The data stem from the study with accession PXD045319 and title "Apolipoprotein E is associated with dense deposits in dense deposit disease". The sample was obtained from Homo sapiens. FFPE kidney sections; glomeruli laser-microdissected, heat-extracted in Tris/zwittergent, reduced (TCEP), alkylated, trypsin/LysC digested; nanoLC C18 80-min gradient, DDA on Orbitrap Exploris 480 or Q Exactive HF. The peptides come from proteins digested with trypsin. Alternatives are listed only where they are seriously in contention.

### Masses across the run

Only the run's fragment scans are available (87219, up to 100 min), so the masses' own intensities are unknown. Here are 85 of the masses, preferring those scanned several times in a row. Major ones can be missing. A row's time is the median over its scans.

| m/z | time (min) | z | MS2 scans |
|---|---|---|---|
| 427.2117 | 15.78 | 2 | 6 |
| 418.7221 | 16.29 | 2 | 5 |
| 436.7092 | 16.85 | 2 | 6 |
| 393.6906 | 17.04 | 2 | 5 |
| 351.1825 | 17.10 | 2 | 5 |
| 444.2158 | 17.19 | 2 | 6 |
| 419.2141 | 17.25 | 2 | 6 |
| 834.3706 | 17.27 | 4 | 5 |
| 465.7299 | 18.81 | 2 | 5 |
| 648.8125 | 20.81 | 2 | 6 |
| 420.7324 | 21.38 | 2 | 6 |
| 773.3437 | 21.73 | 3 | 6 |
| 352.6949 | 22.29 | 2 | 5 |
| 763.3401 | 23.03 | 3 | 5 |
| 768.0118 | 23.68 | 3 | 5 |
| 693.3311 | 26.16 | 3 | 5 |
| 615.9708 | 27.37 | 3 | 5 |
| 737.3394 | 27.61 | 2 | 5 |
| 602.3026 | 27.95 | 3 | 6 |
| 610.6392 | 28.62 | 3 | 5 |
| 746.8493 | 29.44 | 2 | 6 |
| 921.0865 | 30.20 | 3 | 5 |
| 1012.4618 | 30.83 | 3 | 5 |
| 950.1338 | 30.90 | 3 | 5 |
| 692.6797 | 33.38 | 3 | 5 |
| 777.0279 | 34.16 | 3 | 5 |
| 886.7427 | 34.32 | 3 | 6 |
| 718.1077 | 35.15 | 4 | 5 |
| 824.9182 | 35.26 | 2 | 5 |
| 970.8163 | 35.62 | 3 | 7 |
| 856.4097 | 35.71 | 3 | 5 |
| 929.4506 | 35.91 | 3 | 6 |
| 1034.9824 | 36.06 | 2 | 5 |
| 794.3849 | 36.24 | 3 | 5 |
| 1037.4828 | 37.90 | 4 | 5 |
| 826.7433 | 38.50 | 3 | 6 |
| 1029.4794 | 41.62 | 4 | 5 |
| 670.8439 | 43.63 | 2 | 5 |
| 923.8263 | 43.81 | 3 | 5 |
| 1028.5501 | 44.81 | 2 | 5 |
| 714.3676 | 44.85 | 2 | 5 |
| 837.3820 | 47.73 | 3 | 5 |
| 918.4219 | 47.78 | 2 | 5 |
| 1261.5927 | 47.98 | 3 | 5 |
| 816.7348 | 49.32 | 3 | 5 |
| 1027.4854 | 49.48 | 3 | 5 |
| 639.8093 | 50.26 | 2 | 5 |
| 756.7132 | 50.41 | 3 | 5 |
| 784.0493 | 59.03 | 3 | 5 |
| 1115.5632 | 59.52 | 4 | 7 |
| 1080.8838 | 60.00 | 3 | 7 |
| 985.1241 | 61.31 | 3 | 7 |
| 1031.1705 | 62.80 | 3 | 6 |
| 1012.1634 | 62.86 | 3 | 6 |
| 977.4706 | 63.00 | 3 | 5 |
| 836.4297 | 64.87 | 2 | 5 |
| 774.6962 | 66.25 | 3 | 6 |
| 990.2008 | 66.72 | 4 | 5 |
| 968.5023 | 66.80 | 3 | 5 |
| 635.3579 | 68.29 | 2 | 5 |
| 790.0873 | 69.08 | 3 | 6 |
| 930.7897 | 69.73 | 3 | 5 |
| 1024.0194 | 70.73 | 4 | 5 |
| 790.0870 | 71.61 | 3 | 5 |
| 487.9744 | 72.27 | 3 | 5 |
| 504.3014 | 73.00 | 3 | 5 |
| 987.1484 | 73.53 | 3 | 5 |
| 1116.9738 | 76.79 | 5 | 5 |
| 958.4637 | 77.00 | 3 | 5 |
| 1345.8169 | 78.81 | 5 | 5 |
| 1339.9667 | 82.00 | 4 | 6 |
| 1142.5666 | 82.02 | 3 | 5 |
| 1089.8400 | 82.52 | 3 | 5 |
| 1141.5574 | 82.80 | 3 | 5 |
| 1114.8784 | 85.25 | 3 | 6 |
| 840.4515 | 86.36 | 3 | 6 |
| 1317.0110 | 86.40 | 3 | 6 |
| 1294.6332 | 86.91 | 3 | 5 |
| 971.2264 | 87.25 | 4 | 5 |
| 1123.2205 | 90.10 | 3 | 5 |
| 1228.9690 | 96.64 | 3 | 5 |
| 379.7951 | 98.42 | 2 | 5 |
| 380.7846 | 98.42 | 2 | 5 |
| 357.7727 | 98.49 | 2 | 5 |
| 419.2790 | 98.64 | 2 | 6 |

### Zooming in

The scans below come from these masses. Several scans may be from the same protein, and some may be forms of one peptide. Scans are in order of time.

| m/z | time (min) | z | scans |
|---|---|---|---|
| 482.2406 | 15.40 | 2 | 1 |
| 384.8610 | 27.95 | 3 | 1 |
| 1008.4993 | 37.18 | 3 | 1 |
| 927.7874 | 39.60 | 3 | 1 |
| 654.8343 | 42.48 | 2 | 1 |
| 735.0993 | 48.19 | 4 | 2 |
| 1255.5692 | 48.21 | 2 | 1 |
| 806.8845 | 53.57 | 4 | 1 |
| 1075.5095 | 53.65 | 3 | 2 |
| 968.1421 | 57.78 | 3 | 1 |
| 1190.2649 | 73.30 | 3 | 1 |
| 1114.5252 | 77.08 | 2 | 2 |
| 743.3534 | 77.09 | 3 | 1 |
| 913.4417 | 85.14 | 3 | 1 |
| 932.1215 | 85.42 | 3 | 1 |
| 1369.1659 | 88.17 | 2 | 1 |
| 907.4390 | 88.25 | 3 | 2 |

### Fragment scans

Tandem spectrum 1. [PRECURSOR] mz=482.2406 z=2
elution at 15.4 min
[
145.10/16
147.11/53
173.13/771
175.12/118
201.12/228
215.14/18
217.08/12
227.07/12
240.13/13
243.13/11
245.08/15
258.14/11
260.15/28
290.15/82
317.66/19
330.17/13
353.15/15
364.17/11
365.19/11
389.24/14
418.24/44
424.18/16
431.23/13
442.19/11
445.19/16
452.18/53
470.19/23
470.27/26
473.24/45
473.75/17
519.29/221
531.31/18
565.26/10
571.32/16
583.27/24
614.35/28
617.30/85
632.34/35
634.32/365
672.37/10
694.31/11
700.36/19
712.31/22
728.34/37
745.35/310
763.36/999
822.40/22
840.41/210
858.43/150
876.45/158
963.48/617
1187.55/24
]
Ions assigned:
175.12	y1 +R
290.15	y2 +N[+0.9840]
418.24	y3 +K
519.29	y4 +T
260.15	y4^2
634.32	y5 +D
317.66	y5^2
763.36	y6 +E
876.45	y7 +L
201.12	b2 +SL
330.17	b3 +E
445.19	b4 +D
745.35	y6-H2O
858.43	y7-H2O
173.13	a2
473.24	parent-H2O^2
963.48	parent
217.08	DT internal
227.07	ED-H2O internal
245.08	ED internal
Top hit: SLEDTKN[+0.9840]R
Match confidence: 0.99
Other candidates: none
Protein: Keratin, type I cytoskeletal 9 (KRT9, P35527) (or a close relative), a common contaminant

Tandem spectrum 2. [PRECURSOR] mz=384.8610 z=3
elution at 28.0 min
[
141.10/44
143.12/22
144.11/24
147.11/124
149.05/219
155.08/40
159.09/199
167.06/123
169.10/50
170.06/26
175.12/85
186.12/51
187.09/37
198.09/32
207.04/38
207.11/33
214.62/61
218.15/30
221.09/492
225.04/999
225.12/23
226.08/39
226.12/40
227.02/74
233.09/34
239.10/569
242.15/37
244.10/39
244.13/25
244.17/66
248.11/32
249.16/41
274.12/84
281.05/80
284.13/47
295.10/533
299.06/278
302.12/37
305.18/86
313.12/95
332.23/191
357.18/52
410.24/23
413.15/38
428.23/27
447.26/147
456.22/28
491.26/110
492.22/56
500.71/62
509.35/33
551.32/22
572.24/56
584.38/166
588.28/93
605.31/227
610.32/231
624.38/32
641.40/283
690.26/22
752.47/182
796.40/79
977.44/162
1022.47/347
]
Ions assigned:
147.11	y1 +K
332.23	y2 +K[+57.0215]
447.26	y3 +D
610.32	y4 +Y
796.40	y5 +W
456.22	y6^2 +D
242.15	b2 +IQ
357.18	b3 +D
1022.47	y7-NH3
225.12	b2-NH3
159.09	immonium W
Top hit: IQDWYDK[+57.0215]K
Match confidence: 0.75
Other candidates: none
Protein: Keratin, type I cytoskeletal 9 (KRT9, P35527) (or a close relative), a common contaminant, if the peptide is right

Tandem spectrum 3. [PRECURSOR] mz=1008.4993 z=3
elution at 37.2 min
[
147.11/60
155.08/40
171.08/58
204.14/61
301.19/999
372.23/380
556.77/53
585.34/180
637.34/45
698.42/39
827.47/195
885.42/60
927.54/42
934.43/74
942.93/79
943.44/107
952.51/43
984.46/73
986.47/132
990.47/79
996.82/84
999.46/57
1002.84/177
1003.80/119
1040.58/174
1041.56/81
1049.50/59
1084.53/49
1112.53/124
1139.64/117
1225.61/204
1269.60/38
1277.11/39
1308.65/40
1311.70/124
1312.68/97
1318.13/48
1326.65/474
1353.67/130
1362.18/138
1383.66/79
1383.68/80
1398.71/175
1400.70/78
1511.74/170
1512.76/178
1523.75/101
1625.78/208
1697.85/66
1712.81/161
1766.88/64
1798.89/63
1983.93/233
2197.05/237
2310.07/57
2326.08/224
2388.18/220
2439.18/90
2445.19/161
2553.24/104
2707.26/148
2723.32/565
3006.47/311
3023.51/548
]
Ions assigned:
147.11	y1 +K
204.14	y2 +G
301.19	y3 +P
372.23	y4 +A
585.34	y6 +NV
698.42	y7 +I
827.47	y8 +E
1040.58	y10 +NV
1139.64	y11 +V
1311.70	y13 +GD
1398.71	y14 +S
1512.76	y15 +N
1697.85	y17 +GQ
1798.89	y18 +T
637.34	b5
984.46	b8 +EMS
1112.53	b9 +Q
556.77	b9^2
1225.61	b10 +L
1326.65	b11 +T
1383.66	b12 +G
1511.74	b13 +Q
1625.78	b14 +N
1712.81	b15 +S
885.42	b16^2 +G
942.93	b17^2 +D
1983.93	b18 +V
1049.50	b19^2 +N
2197.05	b20 +V
2326.08	b21 +E
2439.18	b22 +I
2553.24	b23 +N
1277.11	b23^2
2723.32	b25 +VA
1362.18	b25^2
1308.65	b11-H2O
934.43	b17-NH3^2
1318.13	b24-NH3^2
1353.67	b25-NH3^2
1084.53	a9
1002.84	parent-NH3^3
3023.51	parent
155.08	PG internal
943.44	b17^2 iso1
Top hit: KNHKEEMSQLTGQNSGDVNVEINVAPGK
Match confidence: 0.99
Other candidates: none
Protein: Keratin, type I cytoskeletal 9 (KRT9, P35527) (or a close relative), a common contaminant

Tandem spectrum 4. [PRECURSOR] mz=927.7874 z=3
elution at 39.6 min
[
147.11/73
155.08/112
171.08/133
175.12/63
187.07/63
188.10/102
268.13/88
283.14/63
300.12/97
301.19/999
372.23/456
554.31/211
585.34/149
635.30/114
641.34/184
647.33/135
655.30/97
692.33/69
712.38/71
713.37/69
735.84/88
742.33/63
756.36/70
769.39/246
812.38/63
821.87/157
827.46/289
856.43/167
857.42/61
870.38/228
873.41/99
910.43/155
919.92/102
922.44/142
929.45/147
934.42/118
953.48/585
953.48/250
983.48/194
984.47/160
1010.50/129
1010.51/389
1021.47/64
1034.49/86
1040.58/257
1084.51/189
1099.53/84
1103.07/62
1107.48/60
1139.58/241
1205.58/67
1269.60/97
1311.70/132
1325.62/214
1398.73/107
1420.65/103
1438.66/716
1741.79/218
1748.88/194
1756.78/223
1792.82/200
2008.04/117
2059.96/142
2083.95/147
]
Against scan 3, the neutral mass is about 242.14 Da lighter. Shared peaks include scan 3's y1, y3, y4, y6, y8, y10, y13 and y14. Moved by the same mass: scan 3's b8 to 742.33 (b6 here), b9 to 870.38 (b7 here), b10 to 983.48 (b8 here), b11 to 1084.51 (b9 here), b13 to 1269.60 (b11 here).
Ions assigned:
147.11	y1 +K
301.19	y3 +PG
372.23	y4 +A
585.34	y6 +NV
827.46	y8 +EI
1040.58	y10 +NV
1311.70	y13 +GDV
1398.73	y14 +S
655.30	b5
742.33	b6 +S
870.38	b7 +Q
983.48	b8 +L
1084.51	b9 +T
1269.60	b11 +GQ
635.30	b11^2
692.33	b12^2 +N
735.84	b13^2 +S
821.87	b15^2 +GD
1741.79	b16 +V
2083.95	b19 +NVE
1205.58	b22^2 +INV
919.92	b17-NH3^2
Top hit: HKEEMSQLTGQNSGDVNVEINVAPGK
Match confidence: 0.99
Other candidates: none
Protein: Keratin, type I cytoskeletal 9 (KRT9, P35527) (or a close relative), a common contaminant

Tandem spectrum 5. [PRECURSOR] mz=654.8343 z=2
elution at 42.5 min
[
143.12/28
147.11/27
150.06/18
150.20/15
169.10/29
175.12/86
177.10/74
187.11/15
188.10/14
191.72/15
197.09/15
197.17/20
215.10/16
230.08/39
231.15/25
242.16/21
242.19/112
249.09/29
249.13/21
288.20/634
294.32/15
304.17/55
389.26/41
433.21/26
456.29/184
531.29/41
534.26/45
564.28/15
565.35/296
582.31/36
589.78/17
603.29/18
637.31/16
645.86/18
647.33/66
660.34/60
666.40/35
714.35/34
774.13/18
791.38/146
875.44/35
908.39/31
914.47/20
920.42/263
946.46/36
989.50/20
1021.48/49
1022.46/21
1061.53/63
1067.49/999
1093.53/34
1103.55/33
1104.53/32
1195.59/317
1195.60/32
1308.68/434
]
Ions assigned:
175.12	y1 +R
288.20	y2 +L
531.29	y4 +QN[+0.9840]
660.34	y5 +E
791.38	y6 +M
920.42	y7 +E
1067.49	y8 +F
1195.59	y9 +K
242.19	b2 +IK
389.26	b3 +F
1021.48	b8
589.78	y9-NH3^2
Top hit: IKFEMEQN[+0.9840]LR
Match confidence: 0.99
Other candidates: none
Protein: Keratin, type I cytoskeletal 9 (KRT9, P35527) (or a close relative), a common contaminant

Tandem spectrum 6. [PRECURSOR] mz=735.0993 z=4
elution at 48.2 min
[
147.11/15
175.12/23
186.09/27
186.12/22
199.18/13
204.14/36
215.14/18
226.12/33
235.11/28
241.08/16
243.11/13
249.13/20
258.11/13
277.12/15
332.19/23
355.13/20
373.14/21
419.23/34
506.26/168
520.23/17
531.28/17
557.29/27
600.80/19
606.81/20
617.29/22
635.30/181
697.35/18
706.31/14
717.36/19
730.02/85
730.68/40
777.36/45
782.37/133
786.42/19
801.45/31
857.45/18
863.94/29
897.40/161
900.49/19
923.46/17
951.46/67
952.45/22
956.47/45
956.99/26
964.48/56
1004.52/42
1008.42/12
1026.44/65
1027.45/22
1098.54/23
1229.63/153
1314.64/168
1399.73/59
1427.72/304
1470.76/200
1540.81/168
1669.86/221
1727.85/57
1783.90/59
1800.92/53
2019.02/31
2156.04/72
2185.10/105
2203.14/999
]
Ions assigned:
147.11	y1 +K
204.14	y2 +G
332.19	y4 +GA
419.23	y5 +S
506.26	y6 +S
635.30	y7 +E
782.37	y8 +F
897.40	y9 +D
1026.44	y10 +E
557.29	b4
600.80	b9^2
1314.64	b10 +N
1427.72	b11 +L
1540.81	b12 +L
1669.86	b13 +E
863.94	b14^2 +G
1783.90	b15 +G
956.47	b16^2 +Q
2156.04	b18 +ED
186.12	y2-H2O
617.29	y7-H2O
1008.42	y10-H2O
1399.73	a11
186.09	GQ internal
243.11	GGQ internal
249.13	FE-CO internal
258.11	QE internal
277.12	FE internal
355.13	QED-H2O internal
373.14	QED internal
Top hit: [+57.0215]-LEKEIETYHNLLEGGQEDFESSGAGK
Match confidence: 0.70
Other candidates: none
Protein: Keratin, type I cytoskeletal 9 (KRT9, P35527) (or a close relative), a common contaminant, if the peptide is right

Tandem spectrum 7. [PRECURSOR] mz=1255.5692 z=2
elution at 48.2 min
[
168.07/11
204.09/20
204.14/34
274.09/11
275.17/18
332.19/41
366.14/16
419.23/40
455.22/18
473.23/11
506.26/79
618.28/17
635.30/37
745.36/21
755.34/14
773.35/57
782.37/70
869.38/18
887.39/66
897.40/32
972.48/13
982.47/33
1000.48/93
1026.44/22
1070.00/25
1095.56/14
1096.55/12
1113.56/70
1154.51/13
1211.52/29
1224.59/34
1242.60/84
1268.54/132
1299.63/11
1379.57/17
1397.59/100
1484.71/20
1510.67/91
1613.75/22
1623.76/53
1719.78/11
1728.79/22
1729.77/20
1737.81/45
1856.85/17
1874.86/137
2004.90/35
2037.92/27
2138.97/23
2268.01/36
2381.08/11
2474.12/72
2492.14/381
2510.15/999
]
Ions assigned:
204.14	y2 +GK
275.17	y3 +A
332.19	y4 +G
419.23	y5 +S
506.26	y6 +S
635.30	y7 +E
782.37	y8 +F
897.40	y9 +D
1026.44	y10 +E
1154.51	y11 +Q
1211.52	y12 +G
1268.54	y13 +G
1397.59	y14 +E
1510.67	y15 +L
1623.76	y16 +L
1737.81	y17 +N
1874.86	y18 +H
2037.92	y19 +Y
2138.97	y20 +T
1070.00	y20^2
2268.01	y21 +E
2381.08	y22 +I
473.23	b4
773.35	b6 +YH
887.39	b7 +N
1000.48	b8 +L
1113.56	b9 +L
1242.60	b10 +E
1299.63	b11 +G
1484.71	b13 +GQ
1613.75	b14 +E
1728.79	b15 +D
2004.90	b17 +FE
1379.57	y14-H2O
1719.78	y17-H2O
1856.85	y18-H2O
455.22	b4-H2O
618.28	b5-H2O
755.34	b6-H2O
869.38	b7-H2O
982.47	b8-H2O
1095.56	b9-H2O
1224.59	b10-H2O
745.36	a6
972.48	a8
2510.15	parent
Top hit: EIETYHNLLEGGQEDFESSGAGK
Match confidence: 0.99
Other candidates: none
Protein: Keratin, type I cytoskeletal 9 (KRT9, P35527) (or a close relative), a common contaminant

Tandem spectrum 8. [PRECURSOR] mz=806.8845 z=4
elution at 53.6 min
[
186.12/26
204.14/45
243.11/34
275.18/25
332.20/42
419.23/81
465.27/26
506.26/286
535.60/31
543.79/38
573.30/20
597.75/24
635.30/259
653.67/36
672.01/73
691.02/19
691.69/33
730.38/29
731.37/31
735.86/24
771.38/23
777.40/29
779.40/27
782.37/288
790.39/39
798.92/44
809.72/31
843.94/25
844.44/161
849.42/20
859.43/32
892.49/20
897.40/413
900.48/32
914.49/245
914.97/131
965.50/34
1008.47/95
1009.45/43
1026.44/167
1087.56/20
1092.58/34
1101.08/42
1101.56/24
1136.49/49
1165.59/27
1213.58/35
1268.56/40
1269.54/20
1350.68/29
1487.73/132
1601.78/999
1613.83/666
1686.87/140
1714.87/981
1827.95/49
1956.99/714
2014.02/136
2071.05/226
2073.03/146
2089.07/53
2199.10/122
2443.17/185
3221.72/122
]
Relative to scan 7, this peptide measures about 714.39 Da heavier. The peaks in common include that scan's y4, y5, y6, y7, y8, y9, y10 and y13. Moved by the same mass: scan 7's b6 to 1487.73 (b11 here), b7 to 1601.78 (b12 here), b8 to 1714.87 (b13 here), b9 to 1827.95 (b14 here), b10 to 1956.99 (b15 here).
Ions assigned:
204.14	y2 +GK
275.18	y3 +A
332.20	y4 +G
419.23	y5 +S
506.26	y6 +S
635.30	y7 +E
782.37	y8 +F
897.40	y9 +D
1026.44	y10 +E
1268.56	y13 +GGQ
844.44	b6
543.79	b8^2 +IE
1350.68	b10 +TY
1487.73	b11 +H
1601.78	b12 +N
1714.87	b13 +L
1827.95	b14 +L
914.49	b14^2
1956.99	b15 +E
2014.02	b16 +G
672.01	b16^3
2071.05	b17 +G
691.02	b17^3
2199.10	b18 +Q
2443.17	b20 +ED
186.12	y2-H2O
1136.49	y11-H2O
597.75	y12-NH3^2
735.86	b11-NH3^2
849.42	b13-NH3^2
1213.58	b20-NH3^2
1686.87	a13
243.11	GGQ internal
Top hit: [+57.0215]-MRLEKEIETYHNLLEGGQEDFESSGAGK
Match confidence: 0.75
Other candidates: none
Protein: Keratin, type I cytoskeletal 9 (KRT9, P35527) (or a close relative), a common contaminant, if the peptide is right

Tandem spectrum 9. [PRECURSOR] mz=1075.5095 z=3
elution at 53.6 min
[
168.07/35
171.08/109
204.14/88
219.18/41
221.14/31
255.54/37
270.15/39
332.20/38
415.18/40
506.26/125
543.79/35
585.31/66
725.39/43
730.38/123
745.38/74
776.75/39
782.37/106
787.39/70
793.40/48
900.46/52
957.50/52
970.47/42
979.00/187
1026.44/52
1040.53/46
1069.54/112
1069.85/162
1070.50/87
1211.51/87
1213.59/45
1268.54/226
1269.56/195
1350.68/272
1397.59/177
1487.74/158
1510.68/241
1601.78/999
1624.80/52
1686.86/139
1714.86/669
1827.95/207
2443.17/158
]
Ions assigned:
204.14	y2 +GK
332.20	y4 +GA
506.26	y6 +SS
782.37	y8 +FE
1026.44	y10 +ED
1211.51	y12 +GQ
1268.54	y13 +G
1397.59	y14 +E
1510.68	y15 +L
543.79	b8^2
1350.68	b10 +TY
1487.74	b11 +H
1601.78	b12 +N
1714.86	b13 +L
1827.95	b14 +L
979.00	b15^2 +E
2443.17	b20
1069.54	b8-NH3
585.31	b9-H2O^2
970.47	b15-NH3^2
1069.85	parent-NH3^3
Top hit: [+57.0215]-MRLEKEIETYHNLLEGGQEDFESSGAGK
Match confidence: 0.40
Other candidates: none
Protein: Keratin, type I cytoskeletal 9 (KRT9, P35527) (or a close relative), a common contaminant, if the peptide is right

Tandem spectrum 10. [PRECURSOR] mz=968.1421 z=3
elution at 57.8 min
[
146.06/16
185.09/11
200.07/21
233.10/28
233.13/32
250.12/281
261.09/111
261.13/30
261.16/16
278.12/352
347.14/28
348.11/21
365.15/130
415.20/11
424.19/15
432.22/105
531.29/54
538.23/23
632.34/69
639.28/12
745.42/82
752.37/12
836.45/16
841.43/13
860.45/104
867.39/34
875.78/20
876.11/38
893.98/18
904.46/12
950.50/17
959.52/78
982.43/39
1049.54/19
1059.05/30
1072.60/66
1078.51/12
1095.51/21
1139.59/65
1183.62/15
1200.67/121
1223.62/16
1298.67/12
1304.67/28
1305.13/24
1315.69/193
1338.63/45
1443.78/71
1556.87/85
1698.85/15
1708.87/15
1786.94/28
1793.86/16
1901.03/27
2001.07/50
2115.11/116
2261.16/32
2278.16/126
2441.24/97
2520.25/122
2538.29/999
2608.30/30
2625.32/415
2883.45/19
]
Ions assigned:
261.16	y2 +NK
432.22	y4 +GN
531.29	y5 +V
632.34	y6 +T
745.42	y7 +L
860.45	y8 +D
959.52	y9 +V
1072.60	y10 +I
1200.67	y11 +Q
1315.69	y12 +D
1443.78	y13 +K
1556.87	y14 +L
836.45	y15^2 +D
1786.94	y16 +D
893.98	y16^2
2001.07	y18 +TI
2115.11	y19 +N
2278.16	y20 +Y
1139.59	y20^2
2441.24	y21 +Y
2538.29	y22 +P
2625.32	y23 +S
875.78	y23^3
278.12	b2 +NY
365.15	b3 +S
415.20	y4-NH3
1298.67	y12-NH3
1049.54	y19-NH3^2
2261.16	y20-NH3
2608.30	y23-NH3
261.09	b2-NH3
347.14	b3-H2O
250.12	a2
185.09	SP internal
233.13	PY-CO internal
261.13	PY internal
424.19	PYY internal
538.23	PYYN internal
639.28	PYYNT internal
752.37	PYYNTI internal
Top hit: NYSPYYNTIDDLKDQIVDLTVGNNK
Match confidence: 0.99
Other candidates: none
Protein: Keratin, type I cytoskeletal 9 (KRT9, P35527) (or a close relative), a common contaminant

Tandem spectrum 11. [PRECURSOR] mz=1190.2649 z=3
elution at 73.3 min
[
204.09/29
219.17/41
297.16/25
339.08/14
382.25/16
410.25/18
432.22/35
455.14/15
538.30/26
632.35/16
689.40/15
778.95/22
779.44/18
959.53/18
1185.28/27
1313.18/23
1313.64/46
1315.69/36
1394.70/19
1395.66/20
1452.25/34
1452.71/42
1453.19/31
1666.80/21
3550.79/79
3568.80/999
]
Relative to scan 10, the neutral mass is about 666.37 Da heavier. The peaks in common include that scan's y4, y6, y9 and y12.
Ions assigned:
432.22	y4
632.35	y6 +TV
959.53	y9 +VDL
1315.69	y12 +DQI
778.95	y14^2 +LK
1313.18	y23^2
1394.70	y24^2 +Y
297.16	b4
410.25	b5 +I
538.30	b6 +Q
382.25	a5
3568.80	parent
Top hit: GPAAIQKN[+0.9840]YSPYYNTIDDLKDQIVDLTVGNNK
Match confidence: 0.80
Other candidates: none
Protein: Keratin, type I cytoskeletal 9 (KRT9, P35527) (or a close relative), a common contaminant, if the peptide is right

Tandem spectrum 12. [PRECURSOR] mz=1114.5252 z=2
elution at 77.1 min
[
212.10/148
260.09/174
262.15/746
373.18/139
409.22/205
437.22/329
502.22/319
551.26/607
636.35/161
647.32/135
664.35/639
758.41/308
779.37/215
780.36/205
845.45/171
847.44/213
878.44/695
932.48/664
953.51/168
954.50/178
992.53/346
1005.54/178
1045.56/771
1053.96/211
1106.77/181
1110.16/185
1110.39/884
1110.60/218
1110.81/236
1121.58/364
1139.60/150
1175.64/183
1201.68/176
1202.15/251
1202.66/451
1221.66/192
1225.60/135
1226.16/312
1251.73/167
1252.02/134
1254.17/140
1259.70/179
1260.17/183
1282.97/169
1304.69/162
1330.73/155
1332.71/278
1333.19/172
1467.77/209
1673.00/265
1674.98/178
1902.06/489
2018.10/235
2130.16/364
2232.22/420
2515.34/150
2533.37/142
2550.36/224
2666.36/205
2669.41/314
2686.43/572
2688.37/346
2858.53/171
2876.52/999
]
Ions assigned:
1175.64	y10
1304.69	y11 +E
1467.77	y12 +Y
260.09	b2 +[+57.0215]-SD
373.18	b3 +L
502.22	b4 +E
Top hit: [+57.0215]-SDLEMQYETLQEELMALK
Match confidence: 0.35
Other candidates: none
Protein: Keratin, type I cytoskeletal 9 (KRT9, P35527) (or a close relative), a common contaminant, if the peptide is right

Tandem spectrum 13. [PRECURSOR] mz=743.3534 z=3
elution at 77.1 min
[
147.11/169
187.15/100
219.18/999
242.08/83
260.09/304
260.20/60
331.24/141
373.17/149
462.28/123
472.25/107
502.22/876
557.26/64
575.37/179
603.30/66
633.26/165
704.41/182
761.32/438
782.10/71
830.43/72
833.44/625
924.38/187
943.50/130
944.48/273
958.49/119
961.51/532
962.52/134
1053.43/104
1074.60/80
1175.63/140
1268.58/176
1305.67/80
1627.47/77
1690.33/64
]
Ions assigned:
147.11	y1 +K
260.20	y2 +L
331.24	y3 +A
462.28	y4 +M
575.37	y5 +L
704.41	y6 +E
833.44	y7 +E
961.51	y8 +Q
1074.60	y9 +L
1175.63	y10 +T
260.09	b2 +[+57.0215]-SD
373.17	b3 +L
502.22	b4 +E
633.26	b5 +M
761.32	b6 +Q
924.38	b7 +Y
1053.43	b8 +E
943.50	y8-H2O
944.48	y8-NH3
472.25	y8-H2O^2
242.08	b2-H2O
Top hit: [+57.0215]-SDLEMQYETLQEELMALK
Match confidence: 0.75
Other candidates: none
Protein: Keratin, type I cytoskeletal 9 (KRT9, P35527) (or a close relative), a common contaminant, if the peptide is right

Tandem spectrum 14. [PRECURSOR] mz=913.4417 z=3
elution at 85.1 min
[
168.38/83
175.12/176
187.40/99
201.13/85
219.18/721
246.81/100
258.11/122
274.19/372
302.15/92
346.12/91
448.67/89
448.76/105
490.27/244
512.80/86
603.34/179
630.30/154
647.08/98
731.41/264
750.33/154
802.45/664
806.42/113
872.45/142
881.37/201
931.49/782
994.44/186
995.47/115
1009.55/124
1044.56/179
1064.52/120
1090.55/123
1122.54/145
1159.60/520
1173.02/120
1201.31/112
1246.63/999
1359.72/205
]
Ions assigned:
175.12	y1 +R
274.19	y2 +V
490.27	y4 +TD
603.34	y5 +I
731.41	y6 +Q
802.45	y7 +A
931.49	y8 +E
1044.56	y9 +L
1159.60	y10 +N[+0.9840]
1246.63	y11 +S
1359.72	y12 +I
750.33	b6
881.37	b7 +M
994.44	b8 +I
201.13	IS internal
258.11	QE internal
Top hit: YC[+57.0215]GQLQMIQEQISN[+0.9840]LEAQITDVR
Match confidence: 0.99
Other candidates: none
Protein: Keratin, type I cytoskeletal 9 (KRT9, P35527) (or a close relative), a common contaminant

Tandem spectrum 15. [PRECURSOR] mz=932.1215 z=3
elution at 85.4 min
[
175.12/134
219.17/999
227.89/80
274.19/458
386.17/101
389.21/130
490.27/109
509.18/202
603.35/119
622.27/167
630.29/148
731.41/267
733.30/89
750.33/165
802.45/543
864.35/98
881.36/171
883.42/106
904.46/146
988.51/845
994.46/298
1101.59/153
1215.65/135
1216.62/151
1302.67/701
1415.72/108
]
Against scan 14, this peptide measures about 56.04 Da heavier. The peaks in common include scan 14's b7, b8, y1, y2, y4, y5, y6 and y7. Shifted by that mass: scan 14's y10 to 1215.65, y11 to 1302.67.
Ions assigned:
175.12	y1 +R
274.19	y2 +V
389.21	y3 +D
490.27	y4 +T
603.35	y5 +I
731.41	y6 +Q
802.45	y7 +A
988.51	y8 +E[+57.0215]
1101.59	y9 +L
1215.65	y10 +N
1302.67	y11 +S
509.18	b4
622.27	b5 +L
750.33	b6 +Q
881.36	b7 +M
994.46	b8 +I
733.30	b6-NH3
864.35	b7-NH3
386.17	QEQ internal
Top hit: YC[+57.0215]GQLQMIQEQISNLE[+57.0215]AQITDVR
Match confidence: 0.90
Other candidates: none
Protein: Keratin, type I cytoskeletal 9 (KRT9, P35527) (or a close relative), a common contaminant

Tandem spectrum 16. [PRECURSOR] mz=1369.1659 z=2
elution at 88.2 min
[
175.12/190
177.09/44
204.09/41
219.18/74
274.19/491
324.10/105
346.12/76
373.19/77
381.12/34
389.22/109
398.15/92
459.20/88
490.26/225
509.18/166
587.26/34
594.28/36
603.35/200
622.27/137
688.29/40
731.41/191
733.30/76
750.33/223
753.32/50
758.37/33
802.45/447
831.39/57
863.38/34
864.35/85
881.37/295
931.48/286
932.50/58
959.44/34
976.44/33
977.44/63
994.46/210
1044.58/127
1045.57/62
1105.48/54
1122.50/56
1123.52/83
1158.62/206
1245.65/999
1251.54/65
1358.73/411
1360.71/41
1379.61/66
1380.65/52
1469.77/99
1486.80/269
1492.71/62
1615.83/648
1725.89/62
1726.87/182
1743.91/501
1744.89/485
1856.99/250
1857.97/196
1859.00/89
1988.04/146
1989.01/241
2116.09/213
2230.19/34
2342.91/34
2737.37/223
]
Compared with scan 15, the neutral mass is about 57.03 Da lighter. Recurring here: that scan's b8, y1, y2, y3, y4, y5, y6 and y7. Shifted by that mass: scan 15's y8 to 931.48, y9 to 1044.58, y10 to 1158.62, y11 to 1245.65.
Ions assigned:
175.12	y1 +R
274.19	y2 +V
389.22	y3 +D
490.26	y4 +T
603.35	y5 +I
731.41	y6 +Q
802.45	y7 +A
931.48	y8 +E
1044.58	y9 +L
1158.62	y10 +N
1245.65	y11 +S
1358.73	y12 +I
1486.80	y13 +Q
1615.83	y14 +E
1743.91	y15 +Q
1856.99	y16 +I
1988.04	y17 +M
2116.09	y18 +Q
324.10	b2 +YC[+57.0215]
381.12	b3 +G
509.18	b4 +Q
622.27	b5 +L
750.33	b6 +Q
881.37	b7 +M
994.46	b8 +I
1122.50	b9 +Q
1251.54	b10 +E
1379.61	b11 +Q
1492.71	b12 +I
1469.77	y13-NH3
1725.89	y15-H2O
1726.87	y15-NH3
733.30	b6-NH3
864.35	b7-NH3
976.44	b8-H2O
977.44	b8-NH3
1105.48	b9-NH3
594.28	a5
346.12	C[+57.0215]GQ internal
373.19	LQM internal
459.20	C[+57.0215]GQL internal
Top hit: YC[+57.0215]GQLQMIQEQISNLEAQITDVR
Match confidence: 0.99
Other candidates: none
Protein: Keratin, type I cytoskeletal 9 (KRT9, P35527) (or a close relative), a common contaminant

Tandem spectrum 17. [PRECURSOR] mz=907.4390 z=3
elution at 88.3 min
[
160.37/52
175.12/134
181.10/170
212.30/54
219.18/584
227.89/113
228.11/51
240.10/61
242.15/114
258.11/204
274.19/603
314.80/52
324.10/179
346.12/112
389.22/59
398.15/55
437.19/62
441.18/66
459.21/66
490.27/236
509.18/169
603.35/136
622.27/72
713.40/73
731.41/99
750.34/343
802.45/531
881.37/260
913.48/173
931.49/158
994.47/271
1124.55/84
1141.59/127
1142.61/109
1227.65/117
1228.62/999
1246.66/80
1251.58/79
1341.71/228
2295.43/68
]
Against scan 16, this peptide measures about 17.02 Da lighter. The peaks in common include that scan's y1, y2, y3, y4, y5, y6, y7 and y8. Shifted by that mass: scan 16's y10 to 1141.59, y11 to 1228.62, y12 to 1341.71.
Ions assigned:
175.12	y1 +R
274.19	y2 +V
389.22	y3 +D
490.27	y4 +T
603.35	y5 +I
731.41	y6 +Q
802.45	y7 +A
931.49	y8 +E
1141.59	y10 +N[-17.0265]L
1228.62	y11 +S
1341.71	y12 +I
324.10	b2 +YC[+57.0215]
509.18	b4 +GQ
622.27	b5 +L
750.34	b6 +Q
881.37	b7 +M
994.47	b8 +I
713.40	y6-H2O
913.48	y8-H2O
1124.55	y10-NH3
240.10	QE-H2O internal
242.15	QL internal
258.11	QE internal
346.12	C[+57.0215]GQ internal
Top hit: YC[+57.0215]GQLQMIQEQISN[-17.0265]LEAQITDVR
Match confidence: 0.75
Other candidates: none
Protein: Keratin, type I cytoskeletal 9 (KRT9, P35527) (or a close relative), a common contaminant, if the peptide is right

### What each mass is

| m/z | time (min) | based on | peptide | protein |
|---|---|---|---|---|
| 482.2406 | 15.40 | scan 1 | SLEDTKN[+0.9840]R | KRT9 (or a close relative), a contaminant |
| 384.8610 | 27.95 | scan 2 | IQDWYDK[+57.0215]K (uncertain) | KRT9 (or a close relative), a contaminant, if the peptide is right |
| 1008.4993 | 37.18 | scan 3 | KNHKEEMSQLTGQNSGDVNVEINVAPGK | KRT9 (or a close relative), a contaminant |
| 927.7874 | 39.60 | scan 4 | HKEEMSQLTGQNSGDVNVEINVAPGK | KRT9 (or a close relative), a contaminant |
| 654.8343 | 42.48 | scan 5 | IKFEMEQN[+0.9840]LR | KRT9 (or a close relative), a contaminant |
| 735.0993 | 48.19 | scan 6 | [+57.0215]-LEKEIETYHNLLEGGQEDFESSGAGK (uncertain) | KRT9 (or a close relative), a contaminant, if the peptide is right |
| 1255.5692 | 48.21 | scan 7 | EIETYHNLLEGGQEDFESSGAGK | KRT9 (or a close relative), a contaminant |
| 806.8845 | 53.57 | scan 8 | [+57.0215]-MRLEKEIETYHNLLEGGQEDFESSGAGK (uncertain) | KRT9 (or a close relative), a contaminant, if the peptide is right |
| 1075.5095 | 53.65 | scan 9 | [+57.0215]-MRLEKEIETYHNLLEGGQEDFESSGAGK (only a guess) | KRT9 (or a close relative), a contaminant, if the peptide is right |
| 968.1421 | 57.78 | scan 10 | NYSPYYNTIDDLKDQIVDLTVGNNK | KRT9 (or a close relative), a contaminant |
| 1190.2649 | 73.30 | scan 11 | GPAAIQKN[+0.9840]YSPYYNTIDDLKDQIVDLTVGNNK (uncertain) | KRT9 (or a close relative), a contaminant, if the peptide is right |
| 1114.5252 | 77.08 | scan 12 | [+57.0215]-SDLEMQYETLQEELMALK (only a guess) | KRT9 (or a close relative), a contaminant, if the peptide is right |
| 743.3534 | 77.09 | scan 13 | [+57.0215]-SDLEMQYETLQEELMALK (uncertain) | KRT9 (or a close relative), a contaminant, if the peptide is right |
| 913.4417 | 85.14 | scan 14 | YC[+57.0215]GQLQMIQEQISN[+0.9840]LEAQITDVR | KRT9 (or a close relative), a contaminant |
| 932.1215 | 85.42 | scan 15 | YC[+57.0215]GQLQMIQEQISNLE[+57.0215]AQITDVR | KRT9 (or a close relative), a contaminant |
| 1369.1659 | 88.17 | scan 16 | YC[+57.0215]GQLQMIQEQISNLEAQITDVR | KRT9 (or a close relative), a contaminant |
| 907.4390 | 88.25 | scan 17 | YC[+57.0215]GQLQMIQEQISN[-17.0265]LEAQITDVR (uncertain) | KRT9 (or a close relative), a contaminant, if the peptide is right |

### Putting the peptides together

- Scans 1, 3, 4, 5, 7, 10, 14, 15 and 16: 7 peptides of Keratin, type I cytoskeletal 9 (KRT9, P35527), a common contaminant. These scans cover residues 200-224, 241-250, 290-317, 397-427 and 450-472 of its 623 residues. Scans 2, 6, 8, 9, 11, 12, 13 and 17 may belong here too.